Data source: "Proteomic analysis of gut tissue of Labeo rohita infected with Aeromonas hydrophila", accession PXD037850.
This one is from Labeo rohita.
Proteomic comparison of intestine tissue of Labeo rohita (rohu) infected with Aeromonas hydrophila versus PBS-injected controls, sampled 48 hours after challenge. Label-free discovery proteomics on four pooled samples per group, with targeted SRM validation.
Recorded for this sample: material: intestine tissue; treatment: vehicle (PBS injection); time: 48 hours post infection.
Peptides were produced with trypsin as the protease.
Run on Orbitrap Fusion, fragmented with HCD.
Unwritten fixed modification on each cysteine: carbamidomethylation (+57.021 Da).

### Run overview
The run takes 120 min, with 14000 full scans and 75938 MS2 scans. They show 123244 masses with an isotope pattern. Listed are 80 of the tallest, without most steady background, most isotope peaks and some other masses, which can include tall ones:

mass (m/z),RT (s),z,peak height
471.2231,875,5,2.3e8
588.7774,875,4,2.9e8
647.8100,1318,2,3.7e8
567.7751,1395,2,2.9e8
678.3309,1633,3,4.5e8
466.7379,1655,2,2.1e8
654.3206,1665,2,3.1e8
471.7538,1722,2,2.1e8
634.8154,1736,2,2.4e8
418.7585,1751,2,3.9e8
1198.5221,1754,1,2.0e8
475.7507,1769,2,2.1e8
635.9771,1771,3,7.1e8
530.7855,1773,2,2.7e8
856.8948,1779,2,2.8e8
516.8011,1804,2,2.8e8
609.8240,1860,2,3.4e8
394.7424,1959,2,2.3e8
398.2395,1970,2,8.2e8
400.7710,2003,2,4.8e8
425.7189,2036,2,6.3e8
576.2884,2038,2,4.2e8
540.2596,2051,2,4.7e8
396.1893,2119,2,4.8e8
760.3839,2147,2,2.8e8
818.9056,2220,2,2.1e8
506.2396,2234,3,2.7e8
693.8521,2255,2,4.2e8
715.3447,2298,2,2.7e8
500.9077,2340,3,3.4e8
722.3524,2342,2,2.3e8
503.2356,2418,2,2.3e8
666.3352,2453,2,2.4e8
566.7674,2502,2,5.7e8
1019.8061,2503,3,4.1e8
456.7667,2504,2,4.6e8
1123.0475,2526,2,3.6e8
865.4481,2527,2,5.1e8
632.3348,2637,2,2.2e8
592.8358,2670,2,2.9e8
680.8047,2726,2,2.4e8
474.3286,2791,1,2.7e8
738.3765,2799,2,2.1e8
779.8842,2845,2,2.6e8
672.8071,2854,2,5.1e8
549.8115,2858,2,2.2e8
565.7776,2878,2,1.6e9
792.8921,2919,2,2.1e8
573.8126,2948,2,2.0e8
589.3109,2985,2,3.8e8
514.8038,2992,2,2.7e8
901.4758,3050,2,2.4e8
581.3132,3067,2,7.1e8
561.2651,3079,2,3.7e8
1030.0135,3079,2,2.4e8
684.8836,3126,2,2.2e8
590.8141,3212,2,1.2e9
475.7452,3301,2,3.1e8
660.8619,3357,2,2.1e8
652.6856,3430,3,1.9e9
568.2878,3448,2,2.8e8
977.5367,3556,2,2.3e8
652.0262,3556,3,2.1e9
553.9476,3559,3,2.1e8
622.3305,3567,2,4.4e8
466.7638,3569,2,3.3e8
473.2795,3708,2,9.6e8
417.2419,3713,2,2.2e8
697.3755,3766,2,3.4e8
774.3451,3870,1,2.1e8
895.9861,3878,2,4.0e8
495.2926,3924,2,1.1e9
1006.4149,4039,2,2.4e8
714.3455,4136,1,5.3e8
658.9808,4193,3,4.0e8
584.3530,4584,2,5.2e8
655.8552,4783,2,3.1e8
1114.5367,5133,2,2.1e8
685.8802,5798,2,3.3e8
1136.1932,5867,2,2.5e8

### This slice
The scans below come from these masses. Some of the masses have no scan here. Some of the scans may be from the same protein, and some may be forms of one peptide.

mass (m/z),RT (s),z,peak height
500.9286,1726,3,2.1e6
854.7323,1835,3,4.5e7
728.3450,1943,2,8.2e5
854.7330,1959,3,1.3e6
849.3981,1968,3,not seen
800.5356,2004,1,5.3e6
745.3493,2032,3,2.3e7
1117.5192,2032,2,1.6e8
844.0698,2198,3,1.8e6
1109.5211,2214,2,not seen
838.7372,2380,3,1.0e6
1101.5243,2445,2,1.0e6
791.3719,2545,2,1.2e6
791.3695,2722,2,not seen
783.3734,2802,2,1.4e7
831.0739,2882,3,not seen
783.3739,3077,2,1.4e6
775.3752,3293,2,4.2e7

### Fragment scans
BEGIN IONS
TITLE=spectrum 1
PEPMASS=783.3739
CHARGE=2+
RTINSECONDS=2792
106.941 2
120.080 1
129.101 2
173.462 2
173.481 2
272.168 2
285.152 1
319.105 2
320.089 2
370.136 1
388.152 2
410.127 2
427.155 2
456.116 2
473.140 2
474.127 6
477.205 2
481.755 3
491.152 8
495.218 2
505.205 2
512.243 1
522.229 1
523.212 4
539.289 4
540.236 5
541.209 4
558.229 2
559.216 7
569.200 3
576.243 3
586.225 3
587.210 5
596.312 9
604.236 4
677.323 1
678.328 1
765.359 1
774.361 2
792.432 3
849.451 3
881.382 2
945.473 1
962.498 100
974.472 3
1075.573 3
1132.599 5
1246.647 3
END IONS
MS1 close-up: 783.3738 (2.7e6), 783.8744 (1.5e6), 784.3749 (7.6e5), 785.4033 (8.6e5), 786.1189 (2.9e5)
Candidates, best first: {"DGM(+15.99)NGLP(+15.99)GPVGPP(+15.99)GPR": 0.70}
What each peak is:
  272.17 y2
  285.15 int. NGL
  319.11 int. GM(+15.99)N
  320.09 b3
  370.14 b4-CH4SO
  427.16 b5-CH4SO
  473.14 b5-H2O
  474.13 b5-NH3
  481.76 y10 2+
  491.15 b5
  539.29 y5
  540.24 b6-CH4SO
  576.24 a6
  586.23 b6-H2O
  587.21 b6-NH3
  596.31 y6
  604.24 b6
  774.36 precursor-H2O 2+
  792.43 y8
  849.45 y9
  945.47 y10-NH3
  962.50 y10
  1075.57 y11
  1132.60 y12
  1246.65 y13

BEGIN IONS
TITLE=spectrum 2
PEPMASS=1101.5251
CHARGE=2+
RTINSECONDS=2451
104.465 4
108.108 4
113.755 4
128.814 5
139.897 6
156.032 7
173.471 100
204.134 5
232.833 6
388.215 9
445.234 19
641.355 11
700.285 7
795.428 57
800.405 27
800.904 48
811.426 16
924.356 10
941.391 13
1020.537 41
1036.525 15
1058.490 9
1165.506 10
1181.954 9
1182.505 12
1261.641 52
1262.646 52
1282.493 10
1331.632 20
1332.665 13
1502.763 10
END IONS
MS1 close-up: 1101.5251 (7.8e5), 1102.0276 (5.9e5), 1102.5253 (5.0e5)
Candidates, best first: {"GETGNSGPP(+15.99)GAP(+15.99)GAPGAPGPVGPSGK": 0.35}
What each peak is:
  204.13 y2
  388.22 y4
  445.23 y5
  641.36 y7
  700.29 b8
  795.43 y9
  800.41 y19 2+
  800.90 y19 2+ isotope
  924.36 b11-NH3
  941.39 b11
  1020.54 y12
  1182.51 b14
  1261.64 y15
  1262.65 y15 isotope
  1332.67 y16
  1502.76 y18

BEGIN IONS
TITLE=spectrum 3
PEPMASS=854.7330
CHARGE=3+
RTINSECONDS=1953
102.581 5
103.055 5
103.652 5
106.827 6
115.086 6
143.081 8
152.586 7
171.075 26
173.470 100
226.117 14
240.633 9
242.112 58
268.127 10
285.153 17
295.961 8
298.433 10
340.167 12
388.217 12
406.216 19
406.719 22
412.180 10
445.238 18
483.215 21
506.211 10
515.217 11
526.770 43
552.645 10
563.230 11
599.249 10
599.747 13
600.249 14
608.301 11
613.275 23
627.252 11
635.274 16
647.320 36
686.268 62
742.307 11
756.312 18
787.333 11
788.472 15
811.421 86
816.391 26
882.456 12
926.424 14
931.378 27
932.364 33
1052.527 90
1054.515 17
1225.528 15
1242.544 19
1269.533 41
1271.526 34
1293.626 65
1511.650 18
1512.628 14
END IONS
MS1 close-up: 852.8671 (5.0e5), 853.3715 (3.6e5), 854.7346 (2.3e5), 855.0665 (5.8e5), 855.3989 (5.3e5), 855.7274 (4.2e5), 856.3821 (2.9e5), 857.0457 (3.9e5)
Candidates, best first: {"GDRGETGNSGPP(+15.99)GAP(+15.99)GAP(+15.99)GAP(+15.99)GPVGPSGK": 0.35}
What each peak is:
  143.08 int. P(+15.99)G-CO
  171.08 int. P(+15.99)G
  242.11 int. SGP
  268.13 int. GPP(+15.99)
  388.22 y4
  406.22 y9 2+
  412.18 int. P(+15.99)GAP(+15.99)G
  445.24 y5
  483.22 int. P(+15.99)GAP(+15.99)GA
  506.21 b11-NH3 2+
  515.22 b5
  526.77 y12 2+
  599.25 b6-NH3
  599.75 b13 2+
  600.25 b13 2+ isotope
  635.27 b14 2+
  647.32 y15 2+
  787.33 b8
  811.42 y9
  816.39 y19 2+
  882.46 y10
  931.38 b10
  1052.53 y12
  1269.53 b14
  1293.63 y15

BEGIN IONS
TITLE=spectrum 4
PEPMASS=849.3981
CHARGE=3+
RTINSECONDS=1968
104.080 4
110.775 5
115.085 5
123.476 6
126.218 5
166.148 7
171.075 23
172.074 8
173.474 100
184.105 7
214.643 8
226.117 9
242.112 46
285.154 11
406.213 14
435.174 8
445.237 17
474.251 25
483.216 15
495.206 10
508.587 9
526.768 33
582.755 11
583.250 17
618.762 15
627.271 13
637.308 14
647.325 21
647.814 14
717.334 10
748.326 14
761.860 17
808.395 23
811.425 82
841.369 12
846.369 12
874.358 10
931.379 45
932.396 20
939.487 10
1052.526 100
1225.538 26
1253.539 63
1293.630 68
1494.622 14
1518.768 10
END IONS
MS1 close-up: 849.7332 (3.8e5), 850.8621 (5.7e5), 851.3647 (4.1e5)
Candidates, best first: {"GDRGETGNSGPPGAP(+15.99)GAP(+15.99)GAP(+15.99)GPVGPSGK": 0.35}
What each peak is:
  171.08 int. P(+15.99)G
  226.12 int. PGA
  242.11 int. SGP
  406.21 y9 2+
  445.24 y5
  483.22 int. P(+15.99)GAP(+15.99)GA
  526.77 y12 2+
  582.76 b13-H2O 2+
  583.25 b13-NH3 2+
  618.76 b14-NH3 2+
  627.27 b14 2+
  647.33 y15 2+
  808.40 y19 2+
  811.43 y9
  846.37 a9
  874.36 b9
  931.38 b10
  939.49 y11
  1052.53 y12
  1225.54 a14
  1253.54 b14
  1293.63 y15
  1494.62 b17

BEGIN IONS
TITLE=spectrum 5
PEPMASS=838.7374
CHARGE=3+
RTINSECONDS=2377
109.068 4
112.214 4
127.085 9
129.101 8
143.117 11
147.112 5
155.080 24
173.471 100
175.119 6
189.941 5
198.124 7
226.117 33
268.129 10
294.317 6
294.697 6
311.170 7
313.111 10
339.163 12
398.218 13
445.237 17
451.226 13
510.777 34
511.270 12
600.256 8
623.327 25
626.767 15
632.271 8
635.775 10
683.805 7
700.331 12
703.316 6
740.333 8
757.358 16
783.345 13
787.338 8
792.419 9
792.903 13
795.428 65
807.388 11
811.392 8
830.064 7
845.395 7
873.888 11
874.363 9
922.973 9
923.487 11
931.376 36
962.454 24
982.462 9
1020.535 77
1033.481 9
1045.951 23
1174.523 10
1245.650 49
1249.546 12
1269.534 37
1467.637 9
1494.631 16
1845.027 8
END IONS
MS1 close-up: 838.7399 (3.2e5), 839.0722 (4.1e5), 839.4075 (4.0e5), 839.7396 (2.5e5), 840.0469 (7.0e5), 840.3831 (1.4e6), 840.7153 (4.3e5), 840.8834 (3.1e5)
Candidates, best first: {"GDRGETGNSGPP(+15.99)GAPGAPGAPGPVGPSGK": 0.35}
What each peak is:
  127.09 int. GP-CO
  129.10 y1-H2O
  147.11 y1
  155.08 int. GP
  226.12 int. GAP
  268.13 int. GPP(+15.99)
  311.17 int. GPVG
  339.16 int. PP(+15.99)GA
  398.22 y9 2+
  445.24 y5
  451.23 int. PGAPGA
  510.78 y12 2+
  623.33 y15 2+
  626.77 b14-NH3 2+
  683.81 b15 2+
  787.34 b8
  795.43 y9
  874.36 b9
  923.49 y11
  931.38 b10
  1020.54 y12
  1245.65 y15
  1269.53 b14
  1494.63 b17

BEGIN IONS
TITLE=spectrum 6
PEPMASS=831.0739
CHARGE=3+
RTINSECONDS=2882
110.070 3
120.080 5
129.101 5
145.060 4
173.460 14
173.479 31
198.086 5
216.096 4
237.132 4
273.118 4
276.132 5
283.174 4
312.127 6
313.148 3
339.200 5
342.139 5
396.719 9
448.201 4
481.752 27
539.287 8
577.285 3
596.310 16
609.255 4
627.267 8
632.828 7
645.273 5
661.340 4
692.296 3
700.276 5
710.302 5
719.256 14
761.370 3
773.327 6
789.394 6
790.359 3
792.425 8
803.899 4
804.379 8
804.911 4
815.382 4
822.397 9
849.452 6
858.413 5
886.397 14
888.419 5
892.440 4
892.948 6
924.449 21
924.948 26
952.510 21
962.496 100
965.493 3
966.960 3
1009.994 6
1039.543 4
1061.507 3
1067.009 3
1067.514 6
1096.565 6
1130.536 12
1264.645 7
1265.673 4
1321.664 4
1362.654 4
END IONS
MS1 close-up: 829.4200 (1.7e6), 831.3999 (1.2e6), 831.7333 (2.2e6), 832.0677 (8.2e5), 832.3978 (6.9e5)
Candidates, best first: {"GSAGSNGLP(+15.99)GKDGMNGLP(+15.99)GPVGPP(+15.99)GPR": 0.30, "GSAGSNGLPGKDGM(+15.99)NGLP(+15.99)GPVGPP(+15.99)GPR": 0.05}
Positional isomers that this scan does not fully resolve.
What each peak is (best match):
  145.06 b2
  198.09 b3-H2O
  216.10 b3
  273.12 b4
  342.14 b5-H2O
  396.72 y8 2+
  481.75 y10 2+
  539.29 y5
  596.31 y6
  627.27 b8-NH3
  792.43 y8
  849.45 y9
  924.45 y19 2+
  924.95 y19 2+ isotope
  962.50 y10

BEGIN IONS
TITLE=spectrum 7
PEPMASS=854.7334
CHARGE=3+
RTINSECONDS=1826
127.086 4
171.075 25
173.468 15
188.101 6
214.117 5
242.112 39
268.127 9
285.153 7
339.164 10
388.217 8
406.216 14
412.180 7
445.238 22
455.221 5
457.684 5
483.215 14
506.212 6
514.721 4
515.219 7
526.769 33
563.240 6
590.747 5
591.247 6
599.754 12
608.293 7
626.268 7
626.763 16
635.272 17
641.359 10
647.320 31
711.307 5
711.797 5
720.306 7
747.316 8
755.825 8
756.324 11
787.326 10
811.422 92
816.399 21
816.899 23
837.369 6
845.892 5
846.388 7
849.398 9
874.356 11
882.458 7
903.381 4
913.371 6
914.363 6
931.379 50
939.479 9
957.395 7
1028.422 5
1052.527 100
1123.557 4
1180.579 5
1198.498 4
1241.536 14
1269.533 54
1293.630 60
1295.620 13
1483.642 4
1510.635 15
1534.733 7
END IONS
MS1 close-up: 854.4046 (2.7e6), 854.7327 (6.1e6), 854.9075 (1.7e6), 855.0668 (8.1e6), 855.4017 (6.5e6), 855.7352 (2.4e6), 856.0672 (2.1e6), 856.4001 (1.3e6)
Candidates, best first: {"GDRGETGNSGPP(+15.99)GAP(+15.99)GAP(+15.99)GAP(+15.99)GPVGPSGK": 0.70}
What each peak is:
  171.08 int. P(+15.99)G
  214.12 y5-H2O 2+
  242.11 int. SGP
  268.13 int. GPP(+15.99)
  339.16 int. PP(+15.99)GA
  388.22 y4
  406.22 y9 2+
  412.18 int. P(+15.99)GAP(+15.99)G
  445.24 y5
  457.68 b10-NH3 2+
  483.22 int. P(+15.99)GAP(+15.99)GA
  506.21 b11-NH3 2+
  514.72 b11 2+
  515.22 b5
  526.77 y12 2+
  590.75 b13-H2O 2+
  591.25 b13-NH3 2+
  599.75 b13 2+
  626.27 b14-H2O 2+
  626.76 b14-NH3 2+
  635.27 b14 2+
  641.36 y7
  647.32 y15 2+
  711.31 b16-H2O 2+
  711.80 b16-NH3 2+
  720.31 b16 2+
  747.32 b17-NH3 2+
  755.83 b17 2+
  756.32 b17 2+ isotope
  787.33 b8
  811.42 y9
  816.40 y19 2+
  816.90 y19 2+ isotope
  874.36 b9
  882.46 y10
  903.38 a10
  913.37 b10-H2O
  914.36 b10-NH3
  931.38 b10
  939.48 y11
  1028.42 b11
  1052.53 y12
  1123.56 y13
  1180.58 y14
  1198.50 b13
  1241.54 a14
  1269.53 b14
  1293.63 y15
  1510.64 b17
  1534.73 y18

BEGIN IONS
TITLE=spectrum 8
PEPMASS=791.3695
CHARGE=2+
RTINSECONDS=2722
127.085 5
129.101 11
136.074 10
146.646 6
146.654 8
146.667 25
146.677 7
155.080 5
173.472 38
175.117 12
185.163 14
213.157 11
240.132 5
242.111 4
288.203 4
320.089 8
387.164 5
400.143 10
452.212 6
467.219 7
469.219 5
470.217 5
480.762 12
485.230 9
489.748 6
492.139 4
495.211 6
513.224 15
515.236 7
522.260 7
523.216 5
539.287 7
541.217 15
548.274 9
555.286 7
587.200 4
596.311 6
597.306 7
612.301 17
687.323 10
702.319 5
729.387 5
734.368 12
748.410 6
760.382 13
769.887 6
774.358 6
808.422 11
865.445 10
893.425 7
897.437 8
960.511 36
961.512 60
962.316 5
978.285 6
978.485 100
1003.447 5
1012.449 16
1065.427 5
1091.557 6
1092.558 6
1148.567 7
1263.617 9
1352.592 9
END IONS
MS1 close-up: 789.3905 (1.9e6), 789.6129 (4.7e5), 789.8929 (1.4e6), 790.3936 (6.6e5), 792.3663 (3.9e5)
Candidates, best first: {"DGM(+15.99)NGLP(+15.99)GPVGP(+15.99)P(+15.99)GPR": 0.15, "DGM(+15.99)NGLP(+15.99)GPVGPP(+15.99)GP(+15.99)R": 0.15, "DGM(+15.99)NGLP(+15.99)GP(+15.99)VGPP(+15.99)GPR": 0.10}
Positional isomers that this scan does not fully resolve.
What each peak is (best match):
  175.12 y1
  320.09 b3
  489.75 y10 2+
  555.29 y5
  587.20 b6-NH3
  612.30 y6
  808.42 y8
  865.45 y9
  978.49 y10
  1091.56 y11
  1092.56 y11 isotope

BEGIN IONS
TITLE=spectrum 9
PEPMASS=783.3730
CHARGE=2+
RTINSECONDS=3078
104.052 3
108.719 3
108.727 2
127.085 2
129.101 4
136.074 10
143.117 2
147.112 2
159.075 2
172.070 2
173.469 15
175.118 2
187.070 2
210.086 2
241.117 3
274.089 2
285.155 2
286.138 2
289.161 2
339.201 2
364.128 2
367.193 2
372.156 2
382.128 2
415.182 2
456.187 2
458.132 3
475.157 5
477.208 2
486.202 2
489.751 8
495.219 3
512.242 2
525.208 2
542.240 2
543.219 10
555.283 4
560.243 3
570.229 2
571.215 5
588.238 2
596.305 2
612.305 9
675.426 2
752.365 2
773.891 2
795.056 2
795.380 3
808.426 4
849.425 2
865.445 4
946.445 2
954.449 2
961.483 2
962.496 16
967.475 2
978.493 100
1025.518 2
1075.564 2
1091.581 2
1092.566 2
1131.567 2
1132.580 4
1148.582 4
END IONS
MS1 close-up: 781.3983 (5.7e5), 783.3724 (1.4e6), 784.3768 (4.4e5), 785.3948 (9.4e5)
Candidates, best first: {"DGMNGLP(+15.99)GPVGP(+15.99)P(+15.99)GPR": 0.20, "DGMNGLP(+15.99)GPVGPP(+15.99)GP(+15.99)R": 0.20}
Positional isomers that this scan does not fully resolve.
What each peak is (best match):
  104.05 immonium M
  172.07 int. NG
  175.12 y1
  285.16 int. NGL
  367.19 int. P(+15.99)GPV
  458.13 b5-NH3
  475.16 b5
  489.75 y10 2+
  555.28 y5
  560.24 a6
  570.23 b6-H2O
  571.22 b6-NH3
  588.24 b6
  612.31 y6
  808.43 y8
  865.45 y9
  978.49 y10
  1091.58 y11
  1131.57 y12-NH3

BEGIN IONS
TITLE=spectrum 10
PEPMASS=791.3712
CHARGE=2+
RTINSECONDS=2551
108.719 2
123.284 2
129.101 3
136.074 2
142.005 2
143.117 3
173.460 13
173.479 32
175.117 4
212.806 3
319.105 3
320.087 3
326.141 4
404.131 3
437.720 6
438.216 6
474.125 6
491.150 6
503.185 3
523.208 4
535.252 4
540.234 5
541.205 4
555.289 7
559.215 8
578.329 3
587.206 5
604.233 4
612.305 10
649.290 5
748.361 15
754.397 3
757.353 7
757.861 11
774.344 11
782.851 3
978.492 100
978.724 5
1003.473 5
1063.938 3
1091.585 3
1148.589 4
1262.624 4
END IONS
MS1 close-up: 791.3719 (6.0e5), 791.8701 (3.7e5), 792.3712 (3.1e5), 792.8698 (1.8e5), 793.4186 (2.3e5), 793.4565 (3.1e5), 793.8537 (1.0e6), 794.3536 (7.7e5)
Candidates, best first: {"DGM(+15.99)NGLP(+15.99)GPVGP(+15.99)P(+15.99)GPR": 0.15, "DGM(+15.99)NGLP(+15.99)GPVGPP(+15.99)GP(+15.99)R": 0.15}
Positional isomers that this scan does not fully resolve.
What each peak is (best match):
  175.12 y1
  319.11 int. GM(+15.99)N
  320.09 b3
  474.13 b5-NH3
  491.15 b5
  540.23 b6-CH4SO
  555.29 y5
  587.21 b6-NH3
  604.23 b6
  612.31 y6
  782.85 precursor-NH3 2+
  978.49 y10
  1091.59 y11
  1148.59 y12
  1262.62 y13

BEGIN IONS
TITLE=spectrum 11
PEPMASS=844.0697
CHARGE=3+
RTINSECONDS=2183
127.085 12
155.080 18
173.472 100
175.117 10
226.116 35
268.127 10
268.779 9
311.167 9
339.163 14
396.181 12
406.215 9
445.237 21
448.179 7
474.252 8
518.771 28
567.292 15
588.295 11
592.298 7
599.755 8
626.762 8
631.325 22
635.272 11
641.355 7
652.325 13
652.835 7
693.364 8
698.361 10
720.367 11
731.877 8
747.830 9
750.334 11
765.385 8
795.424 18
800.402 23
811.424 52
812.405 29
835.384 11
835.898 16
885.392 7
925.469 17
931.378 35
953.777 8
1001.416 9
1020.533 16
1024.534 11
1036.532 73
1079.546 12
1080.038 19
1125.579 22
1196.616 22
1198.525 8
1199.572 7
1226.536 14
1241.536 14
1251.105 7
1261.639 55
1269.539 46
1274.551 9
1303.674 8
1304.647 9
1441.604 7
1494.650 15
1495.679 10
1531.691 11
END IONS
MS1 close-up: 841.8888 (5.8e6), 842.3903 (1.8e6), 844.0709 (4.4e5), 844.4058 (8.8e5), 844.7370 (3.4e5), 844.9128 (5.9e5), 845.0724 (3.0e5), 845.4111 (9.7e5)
Candidates, best first: {"GDRGETGNSGPP(+15.99)GAPGAPGAP(+15.99)GPVGPSGK": 0.35}
What each peak is:
  226.12 int. GAP
  268.13 int. GPP(+15.99)
  311.17 int. GPVG
  339.16 int. PP(+15.99)GA
  406.22 y9 2+
  445.24 y5
  518.77 y12 2+
  599.76 b13 2+
  626.76 b14-NH3 2+
  631.33 y15 2+
  635.27 b14 2+
  641.36 y7
  747.83 b17 2+
  800.40 y19 2+
  811.42 y9
  931.38 b10
  1036.53 y12
  1241.54 a14
  1261.64 y15
  1269.54 b14
  1494.65 b17

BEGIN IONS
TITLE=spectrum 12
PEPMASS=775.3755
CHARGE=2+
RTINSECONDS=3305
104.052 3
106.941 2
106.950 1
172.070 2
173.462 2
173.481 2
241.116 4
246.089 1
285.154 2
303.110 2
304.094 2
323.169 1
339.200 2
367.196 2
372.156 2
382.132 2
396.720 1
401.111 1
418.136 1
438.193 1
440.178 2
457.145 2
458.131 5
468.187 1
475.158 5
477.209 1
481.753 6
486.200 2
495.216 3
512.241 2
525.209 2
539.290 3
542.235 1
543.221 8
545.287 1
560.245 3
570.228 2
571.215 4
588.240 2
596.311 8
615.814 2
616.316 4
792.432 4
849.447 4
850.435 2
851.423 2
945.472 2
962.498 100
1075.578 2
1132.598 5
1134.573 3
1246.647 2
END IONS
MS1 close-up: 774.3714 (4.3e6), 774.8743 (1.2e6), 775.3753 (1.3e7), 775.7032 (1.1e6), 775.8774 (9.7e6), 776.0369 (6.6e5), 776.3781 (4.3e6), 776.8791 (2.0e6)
Candidates, best first: {"DGMNGLP(+15.99)GPVGPP(+15.99)GPR": 0.65}
What each peak is:
  104.05 immonium M
  172.07 int. NG
  246.09 int. MN
  285.15 int. NGL
  303.11 int. GMN
  304.09 b3
  367.20 int. P(+15.99)GPV
  396.72 y8 2+
  401.11 b4-NH3
  418.14 b4
  457.15 b5-H2O
  458.13 b5-NH3
  475.16 b5
  481.75 y10 2+
  539.29 y5
  560.25 a6
  570.23 b6-H2O
  571.22 b6-NH3
  588.24 b6
  596.31 y6
  792.43 y8
  849.45 y9
  945.47 y10-NH3
  962.50 y10
  1075.58 y11
  1132.60 y12
  1246.65 y13

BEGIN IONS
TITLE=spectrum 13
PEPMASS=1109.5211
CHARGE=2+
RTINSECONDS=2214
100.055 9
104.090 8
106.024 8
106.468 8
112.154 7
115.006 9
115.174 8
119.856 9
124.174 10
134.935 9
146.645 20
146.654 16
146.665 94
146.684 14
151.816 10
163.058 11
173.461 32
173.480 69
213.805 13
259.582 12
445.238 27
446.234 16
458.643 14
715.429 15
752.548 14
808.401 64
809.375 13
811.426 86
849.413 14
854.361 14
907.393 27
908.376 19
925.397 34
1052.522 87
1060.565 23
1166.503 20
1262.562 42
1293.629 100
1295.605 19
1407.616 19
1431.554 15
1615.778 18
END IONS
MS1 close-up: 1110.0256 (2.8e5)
Candidates, best first: {"GETGNSGPPGAP(+15.99)GAP(+15.99)GAP(+15.99)GPVGPSGK": 0.35}
What each peak is:
  445.24 y5
  808.40 y19 2+
  811.43 y9
  854.36 b10
  907.39 b11-H2O
  908.38 b11-NH3
  925.40 b11
  1052.52 y12
  1166.50 b14
  1293.63 y15
  1407.62 b17
  1615.78 y19

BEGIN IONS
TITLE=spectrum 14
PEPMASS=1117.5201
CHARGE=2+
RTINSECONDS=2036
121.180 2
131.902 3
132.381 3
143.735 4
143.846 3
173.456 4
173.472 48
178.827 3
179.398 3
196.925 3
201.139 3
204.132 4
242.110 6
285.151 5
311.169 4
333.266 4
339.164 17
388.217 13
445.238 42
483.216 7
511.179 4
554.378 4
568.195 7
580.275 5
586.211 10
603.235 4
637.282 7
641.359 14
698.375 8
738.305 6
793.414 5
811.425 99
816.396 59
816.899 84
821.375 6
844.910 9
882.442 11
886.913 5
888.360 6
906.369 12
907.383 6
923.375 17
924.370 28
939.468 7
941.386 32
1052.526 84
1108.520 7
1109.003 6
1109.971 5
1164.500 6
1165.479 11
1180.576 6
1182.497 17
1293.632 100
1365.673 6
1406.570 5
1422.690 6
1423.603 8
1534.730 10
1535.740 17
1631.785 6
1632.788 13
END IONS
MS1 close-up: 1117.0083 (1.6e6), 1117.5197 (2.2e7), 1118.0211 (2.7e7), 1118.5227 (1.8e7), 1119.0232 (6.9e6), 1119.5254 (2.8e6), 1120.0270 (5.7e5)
Candidates, best first: {"GETGNSGPP(+15.99)GAP(+15.99)GAP(+15.99)GAP(+15.99)GPVGPSGK": 0.40}
What each peak is:
  204.13 y2
  242.11 int. SGP
  311.17 int. GPVG
  339.16 int. PP(+15.99)GA
  388.22 y4
  445.24 y5
  483.22 int. P(+15.99)GAP(+15.99)GA
  586.21 b7-NH3
  603.24 b7
  641.36 y7
  698.38 y8
  793.41 y9-H2O
  811.43 y9
  816.40 y19 2+
  816.90 y19 2+ isotope
  844.91 y20 2+
  923.38 b11-H2O
  924.37 b11-NH3
  939.47 y11
  941.39 b11
  1052.53 y12
  1108.52 precursor-H2O 2+
  1109.00 precursor-NH3 2+
  1164.50 b14-H2O
  1165.48 b14-NH3
  1180.58 y14
  1182.50 b14
  1293.63 y15
  1406.57 b17-NH3
  1423.60 b17
  1534.73 y18
  1535.74 y18 isotope
  1631.79 y19

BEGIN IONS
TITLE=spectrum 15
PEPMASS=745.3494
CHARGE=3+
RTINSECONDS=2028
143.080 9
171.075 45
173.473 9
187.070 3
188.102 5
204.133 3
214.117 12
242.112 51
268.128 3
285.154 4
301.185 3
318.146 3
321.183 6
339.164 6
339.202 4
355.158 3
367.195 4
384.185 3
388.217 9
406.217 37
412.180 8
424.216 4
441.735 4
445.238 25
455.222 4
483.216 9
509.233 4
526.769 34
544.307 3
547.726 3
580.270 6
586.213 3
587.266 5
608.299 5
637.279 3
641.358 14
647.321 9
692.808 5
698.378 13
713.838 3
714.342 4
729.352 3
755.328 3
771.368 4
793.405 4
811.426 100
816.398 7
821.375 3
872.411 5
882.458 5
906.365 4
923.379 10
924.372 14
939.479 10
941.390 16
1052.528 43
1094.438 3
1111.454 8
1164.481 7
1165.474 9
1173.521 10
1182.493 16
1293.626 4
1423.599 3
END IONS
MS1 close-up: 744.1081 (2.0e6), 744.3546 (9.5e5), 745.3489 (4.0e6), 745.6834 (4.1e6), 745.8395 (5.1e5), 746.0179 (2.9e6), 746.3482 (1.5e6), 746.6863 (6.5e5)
Candidates, best first: {"GETGNSGPP(+15.99)GAP(+15.99)GAP(+15.99)GAP(+15.99)GPVGPSGK": 0.65}
What each peak is:
  143.08 int. P(+15.99)G-CO
  171.08 int. P(+15.99)G
  187.07 b2
  204.13 y2
  214.12 y5-H2O 2+
  242.11 int. SGP
  268.13 int. GPP(+15.99)
  321.18 y7 2+
  339.16 int. PP(+15.99)GA
  355.16 int. SGPP(+15.99)
  367.20 int. P(+15.99)GPV
  388.22 y4
  406.22 y9 2+
  412.18 int. P(+15.99)GAP(+15.99)G
  424.22 int. P(+15.99)GPVG
  441.74 y10 2+
  445.24 y5
  483.22 int. P(+15.99)GAP(+15.99)GA
  509.23 int. PP(+15.99)GAP(+15.99)G
  526.77 y12 2+
  544.31 y6
  586.21 b7-NH3
  641.36 y7
  647.32 y15 2+
  698.38 y8
  811.43 y9
  816.40 y19 2+
  882.46 y10
  923.38 b11-H2O
  924.37 b11-NH3
  939.48 y11
  941.39 b11
  1052.53 y12
  1094.44 b13-NH3
  1111.45 b13
  1164.48 b14-H2O
  1165.47 b14-NH3
  1182.49 b14
  1293.63 y15
  1423.60 b17

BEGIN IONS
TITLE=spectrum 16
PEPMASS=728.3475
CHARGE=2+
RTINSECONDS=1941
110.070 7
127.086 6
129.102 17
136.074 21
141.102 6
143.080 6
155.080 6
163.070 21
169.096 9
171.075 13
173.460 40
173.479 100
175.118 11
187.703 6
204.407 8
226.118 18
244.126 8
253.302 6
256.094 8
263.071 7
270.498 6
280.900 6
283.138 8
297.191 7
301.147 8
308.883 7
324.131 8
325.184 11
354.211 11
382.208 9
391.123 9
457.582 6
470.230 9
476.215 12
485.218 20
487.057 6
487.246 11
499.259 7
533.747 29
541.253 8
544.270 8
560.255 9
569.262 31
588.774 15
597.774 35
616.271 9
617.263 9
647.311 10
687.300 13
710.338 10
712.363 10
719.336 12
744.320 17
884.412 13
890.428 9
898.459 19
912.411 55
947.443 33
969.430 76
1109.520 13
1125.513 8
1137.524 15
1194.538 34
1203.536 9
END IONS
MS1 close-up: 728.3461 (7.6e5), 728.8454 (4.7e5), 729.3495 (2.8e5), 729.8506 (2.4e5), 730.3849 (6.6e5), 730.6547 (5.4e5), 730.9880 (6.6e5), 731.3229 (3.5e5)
Candidates, best first: {"TGDRGEAGPAGPAGVSG": 0.99}
What each peak is:
  127.09 int. GP-CO
  141.10 int. PA-CO
  155.08 int. GP
  163.07 y2
  169.10 int. PA
  226.12 int. AGP
  244.13 y3-H2O
  256.09 b3-H2O
  283.14 int. GPAG
  301.15 y4-H2O
  325.18 int. PAGV
  476.22 b11-H2O 2+
  485.22 b11 2+
  487.25 y6
  533.75 b12 2+
  544.27 y7
  560.26 b13-H2O 2+
  569.26 b13 2+
  588.77 b14-H2O 2+
  597.77 b14 2+
  616.27 b6
  647.31 b15 2+
  687.30 b7
  712.36 y9
  719.34 precursor-H2O 2+
  744.32 b8
  884.41 a10
  912.41 b10
  969.43 b11
  1109.52 a13
  1137.52 b13
  1194.54 b14

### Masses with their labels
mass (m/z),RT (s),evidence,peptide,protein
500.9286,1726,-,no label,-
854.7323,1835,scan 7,GDRGETGNSGPP(+15.99)GAP(+15.99)GAP(+15.99)GAP(+15.99)GPVGPSGK (uncertain),"Collagen alpha-1(I) chain (A0ABQ8M7K3), if the peptide is right"
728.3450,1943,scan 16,TGDRGEAGPAGPAGVSG,Collagen alpha-1(I) chain (A0ABQ8M7K3)
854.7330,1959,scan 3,GDRGETGNSGPP(+15.99)GAP(+15.99)GAP(+15.99)GAP(+15.99)GPVGPSGK (only a guess),"Collagen alpha-1(I) chain (A0ABQ8M7K3), if the peptide is right"
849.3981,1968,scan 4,GDRGETGNSGPPGAP(+15.99)GAP(+15.99)GAP(+15.99)GPVGPSGK (only a guess),"Collagen alpha-1(I) chain (A0ABQ8M7K3), if the peptide is right"
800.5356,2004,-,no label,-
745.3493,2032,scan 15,GETGNSGPP(+15.99)GAP(+15.99)GAP(+15.99)GAP(+15.99)GPVGPSGK (uncertain),"Collagen alpha-1(I) chain (A0ABQ8M7K3), if the peptide is right"
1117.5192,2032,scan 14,GETGNSGPP(+15.99)GAP(+15.99)GAP(+15.99)GAP(+15.99)GPVGPSGK (only a guess),"Collagen alpha-1(I) chain (A0ABQ8M7K3), if the peptide is right"
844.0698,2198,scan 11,GDRGETGNSGPP(+15.99)GAPGAPGAP(+15.99)GPVGPSGK (only a guess),"Collagen alpha-1(I) chain (A0ABQ8M7K3), if the peptide is right"
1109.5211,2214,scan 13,GETGNSGPPGAP(+15.99)GAP(+15.99)GAP(+15.99)GPVGPSGK (only a guess),"Collagen alpha-1(I) chain (A0ABQ8M7K3), if the peptide is right"
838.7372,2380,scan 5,GDRGETGNSGPP(+15.99)GAPGAPGAPGPVGPSGK (only a guess),"Collagen alpha-1(I) chain (A0ABQ8M7K3), if the peptide is right"
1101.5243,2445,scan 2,GETGNSGPP(+15.99)GAP(+15.99)GAPGAPGPVGPSGK (only a guess),"Collagen alpha-1(I) chain (A0ABQ8M7K3), if the peptide is right"
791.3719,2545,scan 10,DGM(+15.99)NGLP(+15.99)GPVGP(+15.99)P(+15.99)GPR (only a guess),"Collagen alpha-1(I) chain (A0ABQ8M7K3), if the peptide is right"
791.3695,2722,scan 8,DGM(+15.99)NGLP(+15.99)GPVGP(+15.99)P(+15.99)GPR (only a guess),"Collagen alpha-1(I) chain (A0ABQ8M7K3), if the peptide is right"
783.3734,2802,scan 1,DGM(+15.99)NGLP(+15.99)GPVGPP(+15.99)GPR (uncertain),"Collagen alpha-1(I) chain (A0ABQ8M7K3), if the peptide is right"
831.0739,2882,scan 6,GSAGSNGLP(+15.99)GKDGMNGLP(+15.99)GPVGPP(+15.99)GPR (only a guess),"Collagen alpha-1(I) chain (A0ABQ8M7K3), if the peptide is right"
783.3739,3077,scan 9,DGMNGLP(+15.99)GPVGP(+15.99)P(+15.99)GPR (only a guess),"Collagen alpha-1(I) chain (A0ABQ8M7K3), if the peptide is right"
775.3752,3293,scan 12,DGMNGLP(+15.99)GPVGPP(+15.99)GPR (uncertain),"Collagen alpha-1(I) chain (A0ABQ8M7K3), if the peptide is right"